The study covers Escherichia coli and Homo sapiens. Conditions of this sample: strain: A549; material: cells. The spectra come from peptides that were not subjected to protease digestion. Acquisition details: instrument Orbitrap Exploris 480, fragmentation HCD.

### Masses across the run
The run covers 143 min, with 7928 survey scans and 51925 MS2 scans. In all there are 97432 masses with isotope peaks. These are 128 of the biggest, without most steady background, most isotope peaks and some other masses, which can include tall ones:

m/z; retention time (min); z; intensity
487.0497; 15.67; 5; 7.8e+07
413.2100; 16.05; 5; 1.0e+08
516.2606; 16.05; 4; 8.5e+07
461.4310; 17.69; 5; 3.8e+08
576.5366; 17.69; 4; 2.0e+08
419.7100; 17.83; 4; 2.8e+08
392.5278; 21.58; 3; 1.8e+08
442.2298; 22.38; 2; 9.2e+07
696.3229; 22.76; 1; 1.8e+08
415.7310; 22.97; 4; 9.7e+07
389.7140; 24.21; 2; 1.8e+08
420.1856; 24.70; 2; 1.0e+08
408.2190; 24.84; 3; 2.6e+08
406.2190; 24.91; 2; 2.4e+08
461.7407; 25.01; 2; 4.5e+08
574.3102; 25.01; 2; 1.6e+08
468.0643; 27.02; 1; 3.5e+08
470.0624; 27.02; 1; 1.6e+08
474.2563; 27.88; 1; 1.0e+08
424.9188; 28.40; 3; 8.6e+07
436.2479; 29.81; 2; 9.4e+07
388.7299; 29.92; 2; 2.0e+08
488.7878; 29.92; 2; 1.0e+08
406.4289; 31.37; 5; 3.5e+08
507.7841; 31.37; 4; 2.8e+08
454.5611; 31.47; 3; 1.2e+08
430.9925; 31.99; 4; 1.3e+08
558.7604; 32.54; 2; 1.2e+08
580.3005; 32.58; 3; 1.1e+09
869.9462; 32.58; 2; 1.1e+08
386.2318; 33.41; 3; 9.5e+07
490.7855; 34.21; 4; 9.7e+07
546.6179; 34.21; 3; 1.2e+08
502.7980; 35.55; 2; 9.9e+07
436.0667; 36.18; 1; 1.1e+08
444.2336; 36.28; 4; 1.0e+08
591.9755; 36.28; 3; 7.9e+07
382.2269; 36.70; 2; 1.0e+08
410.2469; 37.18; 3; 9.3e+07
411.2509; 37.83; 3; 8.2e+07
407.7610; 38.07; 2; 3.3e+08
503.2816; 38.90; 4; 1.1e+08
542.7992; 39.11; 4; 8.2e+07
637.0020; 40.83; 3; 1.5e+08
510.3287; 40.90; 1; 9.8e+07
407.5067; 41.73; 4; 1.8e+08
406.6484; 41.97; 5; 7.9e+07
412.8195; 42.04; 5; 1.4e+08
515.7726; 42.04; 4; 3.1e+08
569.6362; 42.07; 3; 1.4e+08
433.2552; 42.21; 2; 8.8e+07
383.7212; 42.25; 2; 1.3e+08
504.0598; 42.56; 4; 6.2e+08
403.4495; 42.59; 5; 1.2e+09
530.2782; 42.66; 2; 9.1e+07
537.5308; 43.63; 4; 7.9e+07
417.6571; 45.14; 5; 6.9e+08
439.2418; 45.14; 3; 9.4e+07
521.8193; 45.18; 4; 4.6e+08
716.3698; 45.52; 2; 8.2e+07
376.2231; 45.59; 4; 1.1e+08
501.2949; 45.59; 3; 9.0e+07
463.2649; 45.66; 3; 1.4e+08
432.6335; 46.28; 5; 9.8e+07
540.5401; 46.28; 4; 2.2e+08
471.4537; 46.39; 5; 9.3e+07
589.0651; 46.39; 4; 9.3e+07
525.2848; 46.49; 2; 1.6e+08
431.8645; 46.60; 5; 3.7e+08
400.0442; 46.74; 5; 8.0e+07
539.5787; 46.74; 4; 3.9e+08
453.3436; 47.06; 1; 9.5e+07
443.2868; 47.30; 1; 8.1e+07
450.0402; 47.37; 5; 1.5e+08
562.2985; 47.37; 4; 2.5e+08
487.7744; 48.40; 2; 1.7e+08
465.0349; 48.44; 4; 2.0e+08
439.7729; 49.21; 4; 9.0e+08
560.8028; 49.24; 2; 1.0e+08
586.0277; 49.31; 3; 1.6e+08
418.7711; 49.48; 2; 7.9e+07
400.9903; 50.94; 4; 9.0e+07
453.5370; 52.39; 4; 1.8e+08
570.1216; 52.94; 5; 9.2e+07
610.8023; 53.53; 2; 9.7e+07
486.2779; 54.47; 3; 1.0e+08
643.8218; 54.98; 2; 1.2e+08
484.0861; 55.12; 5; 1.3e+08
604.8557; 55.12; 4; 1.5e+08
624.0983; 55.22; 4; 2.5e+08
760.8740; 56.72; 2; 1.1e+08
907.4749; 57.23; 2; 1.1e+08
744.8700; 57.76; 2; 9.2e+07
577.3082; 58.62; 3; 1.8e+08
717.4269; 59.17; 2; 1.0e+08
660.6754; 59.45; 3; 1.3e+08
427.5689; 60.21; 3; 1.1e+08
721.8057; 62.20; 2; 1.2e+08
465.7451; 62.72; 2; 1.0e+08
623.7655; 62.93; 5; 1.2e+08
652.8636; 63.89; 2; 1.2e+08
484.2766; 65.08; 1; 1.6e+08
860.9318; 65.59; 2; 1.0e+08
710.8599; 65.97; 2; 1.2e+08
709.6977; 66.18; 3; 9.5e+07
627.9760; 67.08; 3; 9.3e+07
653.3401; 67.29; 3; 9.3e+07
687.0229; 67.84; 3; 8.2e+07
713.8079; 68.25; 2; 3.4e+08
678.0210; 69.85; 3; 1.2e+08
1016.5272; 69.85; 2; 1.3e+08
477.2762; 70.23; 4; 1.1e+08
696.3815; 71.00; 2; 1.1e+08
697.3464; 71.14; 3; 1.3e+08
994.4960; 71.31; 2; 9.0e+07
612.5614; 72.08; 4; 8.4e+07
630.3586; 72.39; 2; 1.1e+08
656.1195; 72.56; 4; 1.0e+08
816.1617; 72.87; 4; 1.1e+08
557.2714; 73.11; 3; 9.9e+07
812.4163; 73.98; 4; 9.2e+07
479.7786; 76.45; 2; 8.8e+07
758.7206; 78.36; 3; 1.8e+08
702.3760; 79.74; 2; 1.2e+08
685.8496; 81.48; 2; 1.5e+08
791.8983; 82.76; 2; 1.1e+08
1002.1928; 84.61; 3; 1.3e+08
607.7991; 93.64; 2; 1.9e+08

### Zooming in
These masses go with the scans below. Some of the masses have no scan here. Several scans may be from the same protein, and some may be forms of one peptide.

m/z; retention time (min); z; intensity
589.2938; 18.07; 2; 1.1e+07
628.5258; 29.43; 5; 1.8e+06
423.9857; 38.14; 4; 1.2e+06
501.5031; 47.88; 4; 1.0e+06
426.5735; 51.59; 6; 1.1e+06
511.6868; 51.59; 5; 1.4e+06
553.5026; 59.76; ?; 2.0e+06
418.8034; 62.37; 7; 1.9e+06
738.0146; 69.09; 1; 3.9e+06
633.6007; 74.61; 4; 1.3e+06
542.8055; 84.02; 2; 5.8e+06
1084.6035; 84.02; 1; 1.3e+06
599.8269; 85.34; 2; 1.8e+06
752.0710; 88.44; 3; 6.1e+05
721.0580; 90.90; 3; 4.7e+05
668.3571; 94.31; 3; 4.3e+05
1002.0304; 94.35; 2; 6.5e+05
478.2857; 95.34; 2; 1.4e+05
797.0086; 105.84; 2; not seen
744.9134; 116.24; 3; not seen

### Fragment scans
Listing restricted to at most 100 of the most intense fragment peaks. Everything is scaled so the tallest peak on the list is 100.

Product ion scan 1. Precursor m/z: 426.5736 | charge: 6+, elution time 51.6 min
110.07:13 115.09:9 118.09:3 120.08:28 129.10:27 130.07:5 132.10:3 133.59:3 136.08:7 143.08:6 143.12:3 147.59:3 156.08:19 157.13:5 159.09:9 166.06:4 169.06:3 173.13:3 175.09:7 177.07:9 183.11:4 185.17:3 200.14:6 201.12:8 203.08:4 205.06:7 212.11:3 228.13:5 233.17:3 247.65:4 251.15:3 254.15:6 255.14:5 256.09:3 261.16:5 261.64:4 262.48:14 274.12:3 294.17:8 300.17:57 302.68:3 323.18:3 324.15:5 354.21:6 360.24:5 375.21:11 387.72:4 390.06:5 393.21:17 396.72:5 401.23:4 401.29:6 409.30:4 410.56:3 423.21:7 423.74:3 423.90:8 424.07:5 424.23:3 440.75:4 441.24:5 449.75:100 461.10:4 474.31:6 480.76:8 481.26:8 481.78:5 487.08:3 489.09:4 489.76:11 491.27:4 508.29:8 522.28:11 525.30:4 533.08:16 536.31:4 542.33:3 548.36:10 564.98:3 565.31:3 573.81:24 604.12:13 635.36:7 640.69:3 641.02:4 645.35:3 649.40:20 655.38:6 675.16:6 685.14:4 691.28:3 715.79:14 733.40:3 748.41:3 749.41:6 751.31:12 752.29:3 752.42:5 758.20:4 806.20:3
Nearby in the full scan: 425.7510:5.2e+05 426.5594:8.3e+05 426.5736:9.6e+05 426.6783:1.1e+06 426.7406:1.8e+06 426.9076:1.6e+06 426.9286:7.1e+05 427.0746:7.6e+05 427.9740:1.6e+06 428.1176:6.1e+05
Assigned peaks:
261.16  y2
536.31  y4
733.40  y11^2
564.98  y13^3
640.69  y15^3
294.17  b2
147.59  b2^2
423.21  b3
212.11  b3^2
522.28  b4
261.64  b4^2
635.36  b5
749.41  b6
375.21  b6^2
423.74  parent-17^6
110.07  immonium H
120.08  immonium F
159.09  immonium W
423.90  parent-17^6 iso1
424.07  parent-17^6 iso2
565.31  y13^3 iso1
Putative IDs:
1. RHEVININLKNKPEWFFKKN	fairly high

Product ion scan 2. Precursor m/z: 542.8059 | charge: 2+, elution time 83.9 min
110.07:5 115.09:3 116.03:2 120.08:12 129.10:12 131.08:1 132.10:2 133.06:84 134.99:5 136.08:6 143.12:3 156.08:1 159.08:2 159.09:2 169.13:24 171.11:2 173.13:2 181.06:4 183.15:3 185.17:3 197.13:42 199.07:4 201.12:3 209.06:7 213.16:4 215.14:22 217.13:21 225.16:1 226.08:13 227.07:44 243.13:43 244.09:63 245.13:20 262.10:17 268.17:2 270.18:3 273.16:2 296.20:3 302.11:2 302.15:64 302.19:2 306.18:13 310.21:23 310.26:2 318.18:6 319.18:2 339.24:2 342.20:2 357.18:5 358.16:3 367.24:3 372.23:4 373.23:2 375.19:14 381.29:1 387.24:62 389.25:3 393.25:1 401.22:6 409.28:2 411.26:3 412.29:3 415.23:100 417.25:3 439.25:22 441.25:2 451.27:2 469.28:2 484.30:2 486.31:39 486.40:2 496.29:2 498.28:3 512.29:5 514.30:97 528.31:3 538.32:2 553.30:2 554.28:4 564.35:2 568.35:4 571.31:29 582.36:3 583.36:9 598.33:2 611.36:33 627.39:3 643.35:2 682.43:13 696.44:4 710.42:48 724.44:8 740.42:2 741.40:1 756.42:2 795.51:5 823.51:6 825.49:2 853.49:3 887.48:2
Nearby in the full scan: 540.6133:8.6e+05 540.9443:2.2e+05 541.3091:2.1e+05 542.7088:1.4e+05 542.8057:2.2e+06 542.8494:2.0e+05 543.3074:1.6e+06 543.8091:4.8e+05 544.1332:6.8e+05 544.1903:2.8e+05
Assigned peaks:
133.06  y1
262.10  y2
375.19  y3
571.31  y5
245.13  b2
302.15  b3
415.23  b4
514.30  b5
611.36  b6
710.42  b7
823.51  b8
116.03  y1-17
244.09  y2-18
357.18  y3-18
358.16  y3-17
553.30  y5-18
554.28  y5-17
496.29  b5-18
217.13  a2
387.24  a4
486.31  a5
583.36  a6
682.43  a7
795.51  a8
143.12  GL-28 internal
169.13  VP-28 internal
171.11  GL internal
185.17  LV-28 internal
197.13  VP internal
213.16  LV internal
215.14  LE-28 internal
243.13  LE internal
270.18  GLV internal
296.20  VPV internal
310.21  LVP internal
318.18  FGL internal
342.20  VLE internal
367.24  GLVP internal
409.28  LVPV internal
417.25  FGLV internal
439.25  PVLE internal
120.08  immonium F
Putative IDs:
1. PFGLVPVLEN	high

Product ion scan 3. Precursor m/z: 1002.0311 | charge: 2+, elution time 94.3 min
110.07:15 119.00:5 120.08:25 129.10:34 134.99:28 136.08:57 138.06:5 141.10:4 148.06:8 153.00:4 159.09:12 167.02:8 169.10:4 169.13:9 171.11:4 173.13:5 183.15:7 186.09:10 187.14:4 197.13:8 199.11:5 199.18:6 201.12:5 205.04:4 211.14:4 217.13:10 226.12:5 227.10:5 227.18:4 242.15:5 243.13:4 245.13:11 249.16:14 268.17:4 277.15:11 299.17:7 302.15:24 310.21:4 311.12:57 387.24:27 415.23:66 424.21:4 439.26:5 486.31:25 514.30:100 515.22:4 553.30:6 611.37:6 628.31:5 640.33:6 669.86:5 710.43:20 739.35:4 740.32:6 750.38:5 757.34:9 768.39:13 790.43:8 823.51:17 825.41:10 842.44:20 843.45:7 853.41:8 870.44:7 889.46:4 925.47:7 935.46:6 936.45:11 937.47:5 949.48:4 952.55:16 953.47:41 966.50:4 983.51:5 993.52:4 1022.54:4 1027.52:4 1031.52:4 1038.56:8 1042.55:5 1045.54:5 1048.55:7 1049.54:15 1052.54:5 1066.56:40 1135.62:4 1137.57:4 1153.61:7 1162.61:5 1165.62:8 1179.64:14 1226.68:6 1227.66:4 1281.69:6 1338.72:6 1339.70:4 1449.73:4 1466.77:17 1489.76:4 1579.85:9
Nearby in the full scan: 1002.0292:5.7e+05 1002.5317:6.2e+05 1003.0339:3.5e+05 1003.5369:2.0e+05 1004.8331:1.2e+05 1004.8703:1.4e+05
Compared with scan 2, this peptide measures about 918.45 Da heavier. Shared peaks include that scan's b2, b3, b4, b5, b7 and b8. Moved by the same mass: scan 2's y5 to 1489.76 (y13 here).
Assigned peaks:
148.06  y1
311.12  y2
424.21  y3
937.47  y8
1489.76  y13
245.13  b2
302.15  b3
415.23  b4
514.30  b5
710.43  b7
823.51  b8
952.55  b9
1281.69  b12
1338.72  b13
1466.77  b14
1579.85  b15
1135.62  b11-18
1449.73  b14-17
217.13  a2
387.24  a4
486.31  a5
993.52  parent-17^2
169.13  VP-28 internal
171.11  GL internal
186.09  QG internal
197.13  VP internal
199.18  LI-28 internal
227.18  LI internal
242.15  QL internal
243.13  LE internal
249.16  IY-28 internal
277.15  IY internal
299.17  GQL internal
310.21  LVP internal
439.26  PVLE internal
553.30  PVLEN internal
640.33  PVLENS internal
120.08  immonium F
136.08  immonium Y
Putative IDs:
1. PFGLVPVLENSQGQLIYE	high

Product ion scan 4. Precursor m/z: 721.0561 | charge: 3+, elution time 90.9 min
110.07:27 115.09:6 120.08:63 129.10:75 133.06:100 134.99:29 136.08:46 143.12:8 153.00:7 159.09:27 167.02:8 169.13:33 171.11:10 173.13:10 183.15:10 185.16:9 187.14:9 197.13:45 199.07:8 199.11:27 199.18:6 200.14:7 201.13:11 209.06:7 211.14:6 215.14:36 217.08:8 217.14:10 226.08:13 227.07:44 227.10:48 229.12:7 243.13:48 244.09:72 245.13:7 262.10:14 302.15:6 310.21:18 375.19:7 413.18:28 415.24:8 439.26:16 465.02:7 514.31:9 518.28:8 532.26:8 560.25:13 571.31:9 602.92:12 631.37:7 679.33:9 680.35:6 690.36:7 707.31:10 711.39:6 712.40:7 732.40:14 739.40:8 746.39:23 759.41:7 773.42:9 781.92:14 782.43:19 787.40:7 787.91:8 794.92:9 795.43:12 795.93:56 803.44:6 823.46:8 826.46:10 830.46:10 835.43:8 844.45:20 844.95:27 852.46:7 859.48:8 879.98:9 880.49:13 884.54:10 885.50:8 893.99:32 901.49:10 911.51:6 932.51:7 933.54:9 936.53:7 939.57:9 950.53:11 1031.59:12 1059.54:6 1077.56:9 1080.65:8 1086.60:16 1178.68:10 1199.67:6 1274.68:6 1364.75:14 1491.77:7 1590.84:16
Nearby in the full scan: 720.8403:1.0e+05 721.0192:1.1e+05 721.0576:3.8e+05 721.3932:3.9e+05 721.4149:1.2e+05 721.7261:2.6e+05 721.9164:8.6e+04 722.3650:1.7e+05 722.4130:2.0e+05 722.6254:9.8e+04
Compared with scan 2, this peptide measures about 1076.55 Da heavier. The peaks in common include that scan's y1, y2, y3 and y5. Moved by the same mass: that scan's b4 to 1491.77 (b12 here), b5 to 1590.84 (b13 here).
Assigned peaks:
133.06  y1
262.10  y2
375.19  y3
571.31  y5
227.10  b2
413.18  b3
560.25  b4
707.31  b5
1077.56  b8
1491.77  b12
746.39  b12^2
1590.84  b13
795.93  b13^2
844.45  b14^2
893.99  b15^2
950.53  b16^2
244.09  y2-18
823.46  y8-17
1059.54  b8-18
787.40  b13-17^2
199.11  a2
532.26  a4
302.15  PFG internal
310.21  LVP internal
439.26  PVLE internal
514.31  PFGLV internal
120.08  immonium F
159.09  immonium W
787.91  b13-17^2 iso1
844.95  b14^2 iso1
Putative IDs:
1. PEWFFKKNPFGLVPVLEN	high

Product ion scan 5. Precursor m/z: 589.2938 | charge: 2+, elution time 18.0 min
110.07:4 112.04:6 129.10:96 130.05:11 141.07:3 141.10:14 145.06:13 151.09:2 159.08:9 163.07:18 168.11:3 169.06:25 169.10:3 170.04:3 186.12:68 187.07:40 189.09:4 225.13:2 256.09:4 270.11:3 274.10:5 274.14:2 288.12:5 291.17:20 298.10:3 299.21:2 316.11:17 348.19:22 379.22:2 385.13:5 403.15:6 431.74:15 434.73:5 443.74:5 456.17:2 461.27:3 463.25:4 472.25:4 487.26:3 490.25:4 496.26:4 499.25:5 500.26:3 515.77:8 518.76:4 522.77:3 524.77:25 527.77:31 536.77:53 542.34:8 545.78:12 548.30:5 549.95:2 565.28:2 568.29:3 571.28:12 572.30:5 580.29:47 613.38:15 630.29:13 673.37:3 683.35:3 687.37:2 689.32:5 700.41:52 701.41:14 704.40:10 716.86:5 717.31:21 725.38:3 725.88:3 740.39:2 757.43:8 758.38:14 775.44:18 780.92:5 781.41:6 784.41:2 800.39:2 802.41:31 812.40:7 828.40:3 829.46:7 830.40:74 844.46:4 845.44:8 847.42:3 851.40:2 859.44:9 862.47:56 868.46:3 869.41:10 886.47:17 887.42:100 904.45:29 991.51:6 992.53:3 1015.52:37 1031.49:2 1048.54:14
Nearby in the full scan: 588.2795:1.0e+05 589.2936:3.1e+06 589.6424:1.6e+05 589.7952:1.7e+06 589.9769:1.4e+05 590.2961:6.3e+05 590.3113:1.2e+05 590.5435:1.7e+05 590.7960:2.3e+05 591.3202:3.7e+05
Assigned peaks:
163.07  y2
291.17  y3
348.19  y4
461.27  y5
548.30  y6
704.40  y7
775.44  y8
862.47  y9
431.74  y9^2
991.51  y10
496.26  y10^2
1048.54  y11
524.77  y11^2
130.05  b1
187.07  b2
316.11  b3
403.15  b4
630.29  b6
717.31  b7
830.40  b8
887.42  b9
1015.52  b10
536.77  b11^2
145.06  y2-18
274.14  y3-17
687.37  y7-17
757.43  y8-18
379.22  y8-18^2
844.46  y9-18
845.44  y9-17
487.26  y10-18^2
515.77  y11-18^2
169.06  b2-18
298.10  b3-18
385.13  b4-18
456.17  b5-18
812.40  b8-18
869.41  b9-18
499.25  b10-18^2
527.77  b11-18^2
159.08  a2
288.12  a3
689.32  a7
802.41  a8
580.29  parent-18^2
186.12  GK internal
256.09  GES-18 internal
274.10  GES internal
299.21  LGK internal
Putative IDs:
1. [+42.0106]-SGESARSLGKGS	high

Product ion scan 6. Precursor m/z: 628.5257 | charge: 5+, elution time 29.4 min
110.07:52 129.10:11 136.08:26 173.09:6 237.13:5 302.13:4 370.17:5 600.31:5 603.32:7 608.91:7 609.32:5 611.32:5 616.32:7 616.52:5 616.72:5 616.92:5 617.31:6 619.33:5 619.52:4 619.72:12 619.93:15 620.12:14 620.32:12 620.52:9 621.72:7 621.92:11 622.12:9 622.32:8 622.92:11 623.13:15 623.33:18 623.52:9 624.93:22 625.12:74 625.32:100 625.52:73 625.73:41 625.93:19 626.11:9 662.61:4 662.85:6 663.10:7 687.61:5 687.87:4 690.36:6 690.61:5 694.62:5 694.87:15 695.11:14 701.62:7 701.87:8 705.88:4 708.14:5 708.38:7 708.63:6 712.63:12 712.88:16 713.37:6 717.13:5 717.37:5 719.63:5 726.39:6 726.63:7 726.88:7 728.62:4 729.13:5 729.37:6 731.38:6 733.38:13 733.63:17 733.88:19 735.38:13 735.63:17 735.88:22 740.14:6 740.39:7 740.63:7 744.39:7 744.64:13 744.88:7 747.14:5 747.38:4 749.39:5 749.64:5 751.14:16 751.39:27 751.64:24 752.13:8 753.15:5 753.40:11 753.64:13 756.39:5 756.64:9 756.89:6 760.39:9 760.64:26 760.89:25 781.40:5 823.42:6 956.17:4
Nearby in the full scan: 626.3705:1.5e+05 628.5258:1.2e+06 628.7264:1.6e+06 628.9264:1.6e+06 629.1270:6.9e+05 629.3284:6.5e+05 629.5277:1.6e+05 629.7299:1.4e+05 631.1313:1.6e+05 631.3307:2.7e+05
Assigned peaks: -
Putative IDs: unidentified

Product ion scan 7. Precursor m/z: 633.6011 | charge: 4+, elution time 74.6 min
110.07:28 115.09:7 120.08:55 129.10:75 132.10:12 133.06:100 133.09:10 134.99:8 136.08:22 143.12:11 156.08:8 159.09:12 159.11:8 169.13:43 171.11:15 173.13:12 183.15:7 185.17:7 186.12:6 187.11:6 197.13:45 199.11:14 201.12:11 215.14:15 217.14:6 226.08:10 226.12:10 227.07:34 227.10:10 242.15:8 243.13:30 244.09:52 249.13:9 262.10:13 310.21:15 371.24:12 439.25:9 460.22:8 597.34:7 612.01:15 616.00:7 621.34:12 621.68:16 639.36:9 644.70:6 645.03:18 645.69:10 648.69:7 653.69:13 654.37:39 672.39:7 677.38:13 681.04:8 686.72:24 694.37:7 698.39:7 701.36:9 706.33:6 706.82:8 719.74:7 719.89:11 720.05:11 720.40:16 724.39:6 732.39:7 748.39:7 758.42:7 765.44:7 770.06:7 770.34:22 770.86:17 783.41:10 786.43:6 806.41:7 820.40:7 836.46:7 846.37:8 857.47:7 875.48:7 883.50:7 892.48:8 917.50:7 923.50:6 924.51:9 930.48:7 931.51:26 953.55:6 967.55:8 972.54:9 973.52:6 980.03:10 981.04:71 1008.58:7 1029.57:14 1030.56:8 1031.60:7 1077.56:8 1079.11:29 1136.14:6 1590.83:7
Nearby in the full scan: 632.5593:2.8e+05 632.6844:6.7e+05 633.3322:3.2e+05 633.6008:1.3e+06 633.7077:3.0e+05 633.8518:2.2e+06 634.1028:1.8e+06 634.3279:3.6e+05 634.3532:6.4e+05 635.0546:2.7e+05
Against scan 4, this peptide measures about 370.23 Da heavier. Shared peaks include scan 4's y1 and y2. Moved by the same mass, divided by the ion's charge: scan 4's b2 to 597.34 (b5 here), b3 to 783.41 (b6 here), b4 to 930.48 (b7 here), b5 to 1077.56 (b8 here), b12^2 to 931.51 (b15^2 here).
Assigned peaks:
133.06  y1
262.10  y2
645.69  y16^3
371.24  b3
186.12  b3^2
597.34  b5
783.41  b6
930.48  b7
1077.56  b8
724.39  b11^2
931.51  b15^2
621.34  b15^3
981.04  b16^2
654.37  b16^3
1029.57  b17^2
686.72  b17^3
1079.11  b18^2
719.74  b18^3
244.09  y2-18
226.12  b2-17
972.54  b16-17^2
310.21  LVP internal
439.25  PVLE internal
120.08  immonium F
159.09  immonium W
621.68  b15^3 iso1
Putative IDs:
1. KNKPEWFFKKNPFGLVPVLEN	high

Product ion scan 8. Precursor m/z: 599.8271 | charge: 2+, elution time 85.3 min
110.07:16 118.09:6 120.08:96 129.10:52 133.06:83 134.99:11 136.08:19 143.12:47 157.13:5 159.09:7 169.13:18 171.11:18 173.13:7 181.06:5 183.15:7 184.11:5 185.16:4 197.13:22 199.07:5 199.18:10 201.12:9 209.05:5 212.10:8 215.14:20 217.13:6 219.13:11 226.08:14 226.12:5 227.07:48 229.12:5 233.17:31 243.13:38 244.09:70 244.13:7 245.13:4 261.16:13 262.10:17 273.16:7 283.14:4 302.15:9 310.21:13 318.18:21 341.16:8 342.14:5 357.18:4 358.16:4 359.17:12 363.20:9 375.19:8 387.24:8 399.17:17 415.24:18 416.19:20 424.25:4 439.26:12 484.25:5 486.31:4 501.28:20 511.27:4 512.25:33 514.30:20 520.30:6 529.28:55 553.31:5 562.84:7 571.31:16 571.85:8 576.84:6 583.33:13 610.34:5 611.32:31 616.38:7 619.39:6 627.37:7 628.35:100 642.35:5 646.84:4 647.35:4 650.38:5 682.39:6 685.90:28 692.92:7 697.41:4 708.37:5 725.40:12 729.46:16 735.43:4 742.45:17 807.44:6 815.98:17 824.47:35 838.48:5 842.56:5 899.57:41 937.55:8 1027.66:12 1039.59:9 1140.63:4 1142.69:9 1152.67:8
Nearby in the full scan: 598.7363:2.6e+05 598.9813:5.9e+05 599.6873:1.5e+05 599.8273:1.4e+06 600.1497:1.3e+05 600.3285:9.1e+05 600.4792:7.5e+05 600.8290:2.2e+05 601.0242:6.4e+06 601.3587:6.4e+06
Against scan 2, the neutral mass is about 114.04 Da heavier. Shared peaks include that scan's y1, y2, y3 and y5. Shifted by that mass: scan 2's b2 to 359.17 (b3 here), b3 to 416.19 (b4 here), b4 to 529.28 (b5 here), b5 to 628.35 (b6 here), b6 to 725.40 (b7 here).
Assigned peaks:
133.06  y1
262.10  y2
375.19  y3
571.31  y5
212.10  b2
359.17  b3
416.19  b4
529.28  b5
628.35  b6
725.40  b7
824.47  b8
937.55  b9
244.09  y2-18
357.18  y3-18
358.16  y3-17
341.16  b3-18
342.14  b3-17
399.17  b4-17
511.27  b5-18
512.25  b5-17
610.34  b6-18
611.32  b6-17
708.37  b7-17
807.44  b8-17
184.11  a2
501.28  a5
143.12  GL-28 internal
169.13  VP-28 internal
171.11  GL internal
197.13  VP internal
215.14  LE-28 internal
217.13  PF-28 internal
243.13  LE internal
245.13  PF internal
302.15  PFG internal
310.21  LVP internal
318.18  FGL internal
415.24  PFGL internal
439.26  PVLE internal
514.30  PFGLV internal
120.08  immonium F
Putative IDs:
1. NPFGLVPVLEN	high

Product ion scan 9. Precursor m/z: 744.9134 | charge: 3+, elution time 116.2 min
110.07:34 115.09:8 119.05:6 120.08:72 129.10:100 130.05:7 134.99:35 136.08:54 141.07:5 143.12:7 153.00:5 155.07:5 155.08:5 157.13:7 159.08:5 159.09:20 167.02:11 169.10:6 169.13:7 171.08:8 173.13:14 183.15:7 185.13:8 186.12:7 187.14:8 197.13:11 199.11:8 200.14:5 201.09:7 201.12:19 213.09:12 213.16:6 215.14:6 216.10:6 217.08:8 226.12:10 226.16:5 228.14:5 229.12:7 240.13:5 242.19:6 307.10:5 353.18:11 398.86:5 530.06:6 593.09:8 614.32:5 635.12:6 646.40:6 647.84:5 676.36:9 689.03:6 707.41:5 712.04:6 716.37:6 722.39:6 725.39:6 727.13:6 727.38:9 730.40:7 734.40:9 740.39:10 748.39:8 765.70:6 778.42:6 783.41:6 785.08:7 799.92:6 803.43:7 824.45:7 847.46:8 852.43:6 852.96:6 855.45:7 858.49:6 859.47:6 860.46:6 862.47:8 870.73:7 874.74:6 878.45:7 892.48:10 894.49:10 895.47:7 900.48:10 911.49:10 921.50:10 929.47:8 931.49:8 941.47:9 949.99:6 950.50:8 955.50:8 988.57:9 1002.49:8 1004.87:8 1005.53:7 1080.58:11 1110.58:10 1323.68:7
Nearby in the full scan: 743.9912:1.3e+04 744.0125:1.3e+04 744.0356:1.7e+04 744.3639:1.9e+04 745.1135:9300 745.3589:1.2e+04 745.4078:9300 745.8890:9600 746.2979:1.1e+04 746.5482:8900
Assigned peaks: -
Putative IDs: unknown

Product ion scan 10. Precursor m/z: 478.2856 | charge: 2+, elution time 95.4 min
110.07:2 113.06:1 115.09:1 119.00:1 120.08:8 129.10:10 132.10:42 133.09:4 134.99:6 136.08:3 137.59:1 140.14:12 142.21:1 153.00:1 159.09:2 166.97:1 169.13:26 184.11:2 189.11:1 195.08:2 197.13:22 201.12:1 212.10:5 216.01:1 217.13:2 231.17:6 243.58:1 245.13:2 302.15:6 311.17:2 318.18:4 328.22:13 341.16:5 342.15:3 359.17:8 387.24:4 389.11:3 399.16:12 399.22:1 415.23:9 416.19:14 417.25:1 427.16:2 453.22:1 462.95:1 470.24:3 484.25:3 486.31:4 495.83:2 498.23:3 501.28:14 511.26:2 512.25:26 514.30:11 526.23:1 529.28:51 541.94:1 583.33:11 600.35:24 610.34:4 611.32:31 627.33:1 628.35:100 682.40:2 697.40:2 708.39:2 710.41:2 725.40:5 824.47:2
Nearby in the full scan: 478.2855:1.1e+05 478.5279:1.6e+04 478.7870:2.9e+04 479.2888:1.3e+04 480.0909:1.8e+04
Against scan 8, the neutral mass is about 243.08 Da lighter. Recurring here: that scan's b2, b3, b4, b5, b6, b7 and b8. Shifted by that mass: scan 8's y3 to 132.10 (y1 here), y5 to 328.22 (y3 here).
Assigned peaks:
132.10  y1
231.17  y2
328.22  y3
212.10  b2
359.17  b3
416.19  b4
529.28  b5
628.35  b6
725.40  b7
824.47  b8
195.08  b2-17
341.16  b3-18
342.15  b3-17
399.16  b4-17
511.26  b5-18
512.25  b5-17
610.34  b6-18
611.32  b6-17
184.11  a2
501.28  a5
600.35  a6
697.40  a7
169.13  VP-28 internal
197.13  VP internal
217.13  PF-28 internal
245.13  PF internal
302.15  PFG internal
318.18  FGL internal
415.23  PFGL internal
514.30  PFGLV internal
120.08  immonium F
Putative IDs:
1. NPFGLVPVL	high

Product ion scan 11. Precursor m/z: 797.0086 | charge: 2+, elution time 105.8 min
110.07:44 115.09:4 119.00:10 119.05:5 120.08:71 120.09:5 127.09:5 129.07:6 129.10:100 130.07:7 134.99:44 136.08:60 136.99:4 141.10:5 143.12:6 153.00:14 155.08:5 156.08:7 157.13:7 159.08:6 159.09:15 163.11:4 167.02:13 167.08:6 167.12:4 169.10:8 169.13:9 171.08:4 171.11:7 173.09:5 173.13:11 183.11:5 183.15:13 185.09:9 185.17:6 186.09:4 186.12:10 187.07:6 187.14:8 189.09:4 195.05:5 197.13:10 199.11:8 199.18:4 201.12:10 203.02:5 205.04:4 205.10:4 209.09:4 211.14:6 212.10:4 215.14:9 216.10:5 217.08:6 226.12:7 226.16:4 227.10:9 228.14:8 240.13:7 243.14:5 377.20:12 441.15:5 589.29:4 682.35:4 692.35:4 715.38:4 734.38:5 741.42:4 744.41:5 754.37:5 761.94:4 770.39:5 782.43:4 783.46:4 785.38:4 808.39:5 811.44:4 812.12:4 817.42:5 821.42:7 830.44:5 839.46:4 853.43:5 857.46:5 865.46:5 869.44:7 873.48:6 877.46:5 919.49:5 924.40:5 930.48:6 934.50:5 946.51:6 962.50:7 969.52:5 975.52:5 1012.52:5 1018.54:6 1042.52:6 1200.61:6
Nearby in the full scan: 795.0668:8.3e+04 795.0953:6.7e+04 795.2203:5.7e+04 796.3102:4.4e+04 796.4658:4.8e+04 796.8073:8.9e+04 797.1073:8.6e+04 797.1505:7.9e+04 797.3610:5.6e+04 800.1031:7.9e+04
Assigned peaks: -
Putative IDs: none found

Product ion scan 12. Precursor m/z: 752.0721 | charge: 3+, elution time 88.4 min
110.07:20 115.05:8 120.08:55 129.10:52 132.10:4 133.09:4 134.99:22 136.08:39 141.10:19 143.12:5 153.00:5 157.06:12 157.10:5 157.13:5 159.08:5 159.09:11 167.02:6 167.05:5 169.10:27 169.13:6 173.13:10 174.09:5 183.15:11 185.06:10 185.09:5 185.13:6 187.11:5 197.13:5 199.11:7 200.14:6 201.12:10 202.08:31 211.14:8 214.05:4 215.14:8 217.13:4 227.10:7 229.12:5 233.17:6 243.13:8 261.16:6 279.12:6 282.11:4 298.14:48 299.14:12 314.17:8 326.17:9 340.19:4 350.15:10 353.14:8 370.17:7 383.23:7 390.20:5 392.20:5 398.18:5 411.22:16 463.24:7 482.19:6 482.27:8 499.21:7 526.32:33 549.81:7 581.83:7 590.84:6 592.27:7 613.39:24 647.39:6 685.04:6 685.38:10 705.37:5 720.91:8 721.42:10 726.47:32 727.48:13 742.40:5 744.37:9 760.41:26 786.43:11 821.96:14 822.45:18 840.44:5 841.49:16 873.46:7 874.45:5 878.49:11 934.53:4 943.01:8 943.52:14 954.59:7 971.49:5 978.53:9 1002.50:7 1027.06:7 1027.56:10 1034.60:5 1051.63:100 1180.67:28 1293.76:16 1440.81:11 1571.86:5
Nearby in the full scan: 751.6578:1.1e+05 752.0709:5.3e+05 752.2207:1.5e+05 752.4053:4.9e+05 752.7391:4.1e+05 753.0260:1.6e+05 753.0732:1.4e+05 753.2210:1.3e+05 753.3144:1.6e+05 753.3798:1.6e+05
Assigned peaks:
726.47  y6
841.49  y7
954.59  y8
1051.63  y9
526.32  y9^2
1180.67  y10
590.84  y10^2
1293.76  y11
647.39  y11^2
1440.81  y12
720.91  y12^2
1571.86  y13
786.43  y13^2
821.96  y14^2
878.49  y15^2
943.01  y16^2
978.53  y17^2
1027.06  y18^2
685.04  y18^3
202.08  b2
299.14  b3
370.17  b4
499.21  b5
1034.60  y9-17
581.83  y10-18^2
185.06  b2-17
282.11  b3-17
353.14  b4-17
482.19  b5-17
174.09  a2
141.10  PA-28 internal
157.13  IA-28 internal
169.10  PA internal
183.15  PL-28 internal
185.13  IA internal
199.11  EP-28 internal
201.12  LD-28 internal
211.14  PL internal
215.14  EI-28 internal
227.10  EP internal
229.12  LD internal
233.17  FL-28 internal
243.13  EI internal
261.16  FL internal
279.12  MF internal
298.14  PAE internal
314.17  AEI internal
326.17  PLD internal
350.15  AMF internal
390.20  FLE internal
392.20  MFL internal
411.22  PAEI internal
463.24  IAMF internal
482.27  PAEIA internal
120.08  immonium F
685.38  y18^3 iso1
822.45  y14^2 iso1
943.52  y16^2 iso1
1027.56  y18^2 iso1
Putative IDs:
1. SNPAEIAMFLEPLDLPNKRV	fairly high

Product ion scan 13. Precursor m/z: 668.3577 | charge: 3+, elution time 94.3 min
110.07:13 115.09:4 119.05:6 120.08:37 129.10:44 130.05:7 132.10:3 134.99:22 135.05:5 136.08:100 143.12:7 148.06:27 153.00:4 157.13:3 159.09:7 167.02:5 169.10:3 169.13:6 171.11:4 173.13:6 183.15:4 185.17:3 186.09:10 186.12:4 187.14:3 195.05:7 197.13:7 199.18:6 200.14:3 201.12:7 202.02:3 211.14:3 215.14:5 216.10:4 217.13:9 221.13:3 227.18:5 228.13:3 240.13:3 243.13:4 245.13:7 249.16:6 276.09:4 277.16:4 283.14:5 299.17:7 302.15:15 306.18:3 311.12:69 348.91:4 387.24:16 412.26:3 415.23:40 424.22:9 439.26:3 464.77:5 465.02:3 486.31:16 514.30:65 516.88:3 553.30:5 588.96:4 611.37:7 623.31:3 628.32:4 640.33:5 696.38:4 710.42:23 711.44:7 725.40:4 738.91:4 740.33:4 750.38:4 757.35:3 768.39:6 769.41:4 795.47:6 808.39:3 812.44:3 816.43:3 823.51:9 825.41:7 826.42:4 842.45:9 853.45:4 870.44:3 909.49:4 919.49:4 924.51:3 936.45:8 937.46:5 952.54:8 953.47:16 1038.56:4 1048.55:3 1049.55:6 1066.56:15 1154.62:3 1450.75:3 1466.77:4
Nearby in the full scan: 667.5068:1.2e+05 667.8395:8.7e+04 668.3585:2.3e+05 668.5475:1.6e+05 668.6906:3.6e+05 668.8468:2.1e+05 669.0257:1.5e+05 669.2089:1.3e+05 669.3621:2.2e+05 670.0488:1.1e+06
The same neutral mass as scan 3, at another charge and at about the same time. The peaks in common include scan 3's b4, b5, b7, b8, b14, y1, y2 and y8.
Assigned peaks:
148.06  y1
311.12  y2
937.46  y8
245.13  b2
302.15  b3
415.23  b4
514.30  b5
710.42  b7
823.51  b8
1466.77  b14
130.05  y1-18
217.13  a2
387.24  a4
486.31  a5
143.12  GL-28 internal
169.13  VP-28 internal
171.11  GL internal
186.09  QG internal
197.13  VP internal
199.18  LI-28 internal
215.14  LE-28 internal
216.10  SQ internal
227.18  LI internal
243.13  LE internal
249.16  IY-28 internal
277.16  IY internal
299.17  GQL internal
412.26  GQLI internal
439.26  PVLE internal
553.30  PVLEN internal
640.33  PVLENS internal
120.08  immonium F
136.08  immonium Y
Putative IDs:
1. PFGLVPVLENSQGQLIYE	high

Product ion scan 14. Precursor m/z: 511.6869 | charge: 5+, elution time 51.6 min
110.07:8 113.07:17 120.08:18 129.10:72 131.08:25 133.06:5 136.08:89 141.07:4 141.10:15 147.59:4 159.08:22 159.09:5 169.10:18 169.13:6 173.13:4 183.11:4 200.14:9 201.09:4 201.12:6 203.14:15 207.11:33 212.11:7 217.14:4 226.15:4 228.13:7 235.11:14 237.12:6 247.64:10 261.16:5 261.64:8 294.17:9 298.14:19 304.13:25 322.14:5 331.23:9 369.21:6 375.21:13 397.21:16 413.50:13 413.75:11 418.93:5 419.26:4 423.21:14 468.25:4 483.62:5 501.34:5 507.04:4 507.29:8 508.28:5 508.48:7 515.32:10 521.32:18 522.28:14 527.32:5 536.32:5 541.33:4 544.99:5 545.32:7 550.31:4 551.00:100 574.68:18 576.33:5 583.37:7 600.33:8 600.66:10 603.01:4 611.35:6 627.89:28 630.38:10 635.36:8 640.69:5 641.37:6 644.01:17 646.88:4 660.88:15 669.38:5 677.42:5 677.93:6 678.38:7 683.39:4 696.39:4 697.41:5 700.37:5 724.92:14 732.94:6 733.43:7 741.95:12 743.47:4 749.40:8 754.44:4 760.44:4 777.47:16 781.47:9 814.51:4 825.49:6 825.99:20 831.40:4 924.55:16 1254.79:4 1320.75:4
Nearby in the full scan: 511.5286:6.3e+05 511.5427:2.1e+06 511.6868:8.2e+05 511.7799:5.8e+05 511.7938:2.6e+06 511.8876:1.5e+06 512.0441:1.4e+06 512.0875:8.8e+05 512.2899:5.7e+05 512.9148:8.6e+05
The same neutral mass as scan 1, in a different charge state and at about the same time. Recurring here: that scan's b4, b4^2, b5, b6, b6^2, y2, y4 and y15^3.
Assigned peaks:
133.06  y1
261.16  y2
131.08  y2^2
536.32  y4
683.39  y5
640.69  y15^3
678.38  y16^3
294.17  b2
147.59  b2^2
423.21  b3
212.11  b3^2
522.28  b4
261.64  b4^2
635.36  b5
749.40  b6
375.21  b6^2
508.28  parent-17^5
110.07  immonium H
120.08  immonium F
159.09  immonium W
508.48  parent-17^5 iso1
Putative IDs:
1. RHEVININLKNKPEWFFKKN	fairly high

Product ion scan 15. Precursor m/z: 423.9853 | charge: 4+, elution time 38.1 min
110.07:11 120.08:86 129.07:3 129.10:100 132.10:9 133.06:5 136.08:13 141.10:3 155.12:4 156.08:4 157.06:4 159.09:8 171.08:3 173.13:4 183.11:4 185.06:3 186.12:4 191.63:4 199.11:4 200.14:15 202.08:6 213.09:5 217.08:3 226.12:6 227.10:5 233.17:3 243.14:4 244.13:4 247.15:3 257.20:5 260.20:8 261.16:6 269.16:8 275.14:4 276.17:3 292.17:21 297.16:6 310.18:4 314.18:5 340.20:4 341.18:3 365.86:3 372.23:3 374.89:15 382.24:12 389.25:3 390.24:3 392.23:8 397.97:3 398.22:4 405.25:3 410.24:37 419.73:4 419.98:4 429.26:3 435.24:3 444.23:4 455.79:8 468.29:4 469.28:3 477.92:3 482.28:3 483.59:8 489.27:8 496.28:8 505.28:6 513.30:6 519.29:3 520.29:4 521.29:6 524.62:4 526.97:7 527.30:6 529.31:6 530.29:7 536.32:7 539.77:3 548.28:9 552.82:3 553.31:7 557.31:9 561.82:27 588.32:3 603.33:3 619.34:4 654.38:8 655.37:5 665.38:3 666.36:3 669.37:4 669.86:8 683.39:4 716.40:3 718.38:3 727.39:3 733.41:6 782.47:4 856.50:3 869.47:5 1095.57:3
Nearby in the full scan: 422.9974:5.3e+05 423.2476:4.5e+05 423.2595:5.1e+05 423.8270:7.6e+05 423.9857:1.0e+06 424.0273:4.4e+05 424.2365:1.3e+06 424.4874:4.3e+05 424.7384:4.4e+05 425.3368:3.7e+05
Relative to scan 1, the neutral mass is about 861.49 Da lighter. Recurring here: that scan's y2, y4 and y11^2.
Assigned peaks:
133.06  y1
261.16  y2
389.25  y3
536.32  y4
683.39  y5
869.47  y6
435.24  y6^2
1095.57  y8
548.28  y8^2
365.86  y8^3
669.37  y10^2
733.41  y11^2
489.27  y11^3
526.97  y12^3
244.13  y2-17
372.23  y3-17
519.29  y4-17
666.36  y5-17
539.77  y8-17^2
603.33  y9-18^2
200.14  a2
419.73  parent-17^4
120.08  immonium F
159.09  immonium W
419.98  parent-17^4 iso1
Putative IDs:
1. NLKNKPEWFFKKN	high
Probably mixed in: EGKIFSNTDPDKKWKAHL [z=5] - y1 132.10, y2 269.16, y3 340.20, y4 468.29, y5 654.38, y6 782.47

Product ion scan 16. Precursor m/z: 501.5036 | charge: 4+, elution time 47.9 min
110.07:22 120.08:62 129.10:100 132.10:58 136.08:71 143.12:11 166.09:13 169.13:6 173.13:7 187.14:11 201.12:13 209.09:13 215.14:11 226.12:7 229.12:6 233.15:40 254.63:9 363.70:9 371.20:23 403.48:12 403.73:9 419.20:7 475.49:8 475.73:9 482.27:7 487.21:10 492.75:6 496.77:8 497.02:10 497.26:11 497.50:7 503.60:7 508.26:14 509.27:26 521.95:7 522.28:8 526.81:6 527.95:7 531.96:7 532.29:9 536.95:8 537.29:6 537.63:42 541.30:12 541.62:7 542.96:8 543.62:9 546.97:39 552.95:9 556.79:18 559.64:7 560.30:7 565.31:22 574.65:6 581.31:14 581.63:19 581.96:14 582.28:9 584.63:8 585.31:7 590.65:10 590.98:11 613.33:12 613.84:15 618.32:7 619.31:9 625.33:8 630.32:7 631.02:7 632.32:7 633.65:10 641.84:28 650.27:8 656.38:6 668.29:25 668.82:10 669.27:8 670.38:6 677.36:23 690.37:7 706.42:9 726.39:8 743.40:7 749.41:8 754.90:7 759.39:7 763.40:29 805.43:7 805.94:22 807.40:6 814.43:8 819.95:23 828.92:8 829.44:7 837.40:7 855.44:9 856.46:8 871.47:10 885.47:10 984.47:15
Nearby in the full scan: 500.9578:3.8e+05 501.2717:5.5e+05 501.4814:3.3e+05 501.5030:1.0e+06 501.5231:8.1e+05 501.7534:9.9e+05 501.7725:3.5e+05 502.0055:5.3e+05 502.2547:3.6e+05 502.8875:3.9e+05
Assigned peaks:
166.09  y1
726.39  y5
363.70  y5^2
855.44  y6
984.47  y7
492.75  y7^2
556.79  y8^2
613.33  y9^2
641.84  y10^2
677.36  y11^2
630.32  y15^3
487.21  b4
650.27  b5
807.40  y13-18^2
226.12  b2-17
120.08  immonium F
136.08  immonium Y
Putative IDs:
1. NKEDYAGLKEEFRKEF	high

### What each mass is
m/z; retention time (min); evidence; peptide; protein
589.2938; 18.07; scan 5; [+42.0106]-SGESARSLGKGS; GSTO1
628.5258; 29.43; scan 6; not assigned; -
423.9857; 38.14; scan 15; NLKNKPEWFFKKN; GSTO1
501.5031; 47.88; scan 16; NKEDYAGLKEEFRKEF; GSTO1
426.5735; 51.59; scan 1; RHEVININLKNKPEWFFKKN; GSTO1
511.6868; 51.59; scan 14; RHEVININLKNKPEWFFKKN; GSTO1
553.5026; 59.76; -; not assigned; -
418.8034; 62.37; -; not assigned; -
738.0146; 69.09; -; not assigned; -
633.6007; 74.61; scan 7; KNKPEWFFKKNPFGLVPVLEN; GSTO1
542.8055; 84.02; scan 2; PFGLVPVLEN; GSTO1
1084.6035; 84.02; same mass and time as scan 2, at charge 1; PFGLVPVLEN; GSTO1
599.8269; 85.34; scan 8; NPFGLVPVLEN; GSTO1
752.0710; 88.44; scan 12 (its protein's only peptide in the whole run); SNPAEIAMFLEPLDLPNKRV; SENP8 (rests on one peptide)
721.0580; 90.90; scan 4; PEWFFKKNPFGLVPVLEN; GSTO1
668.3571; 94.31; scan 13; PFGLVPVLENSQGQLIYE; GSTO1
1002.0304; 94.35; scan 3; PFGLVPVLENSQGQLIYE; GSTO1
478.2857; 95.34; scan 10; NPFGLVPVL; GSTO1
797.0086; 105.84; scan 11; not assigned; -
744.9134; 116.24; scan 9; not assigned; -

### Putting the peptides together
- Scans 1, 2, 3, 4, 5, 7, 8, 10, 13, 14, 15 and 16: 10 peptides of Glutathione S-transferase omega-1 (GSTO1, P78417). These scans cover residues 2-13, 48-85 and 135-150 of its 241 residues.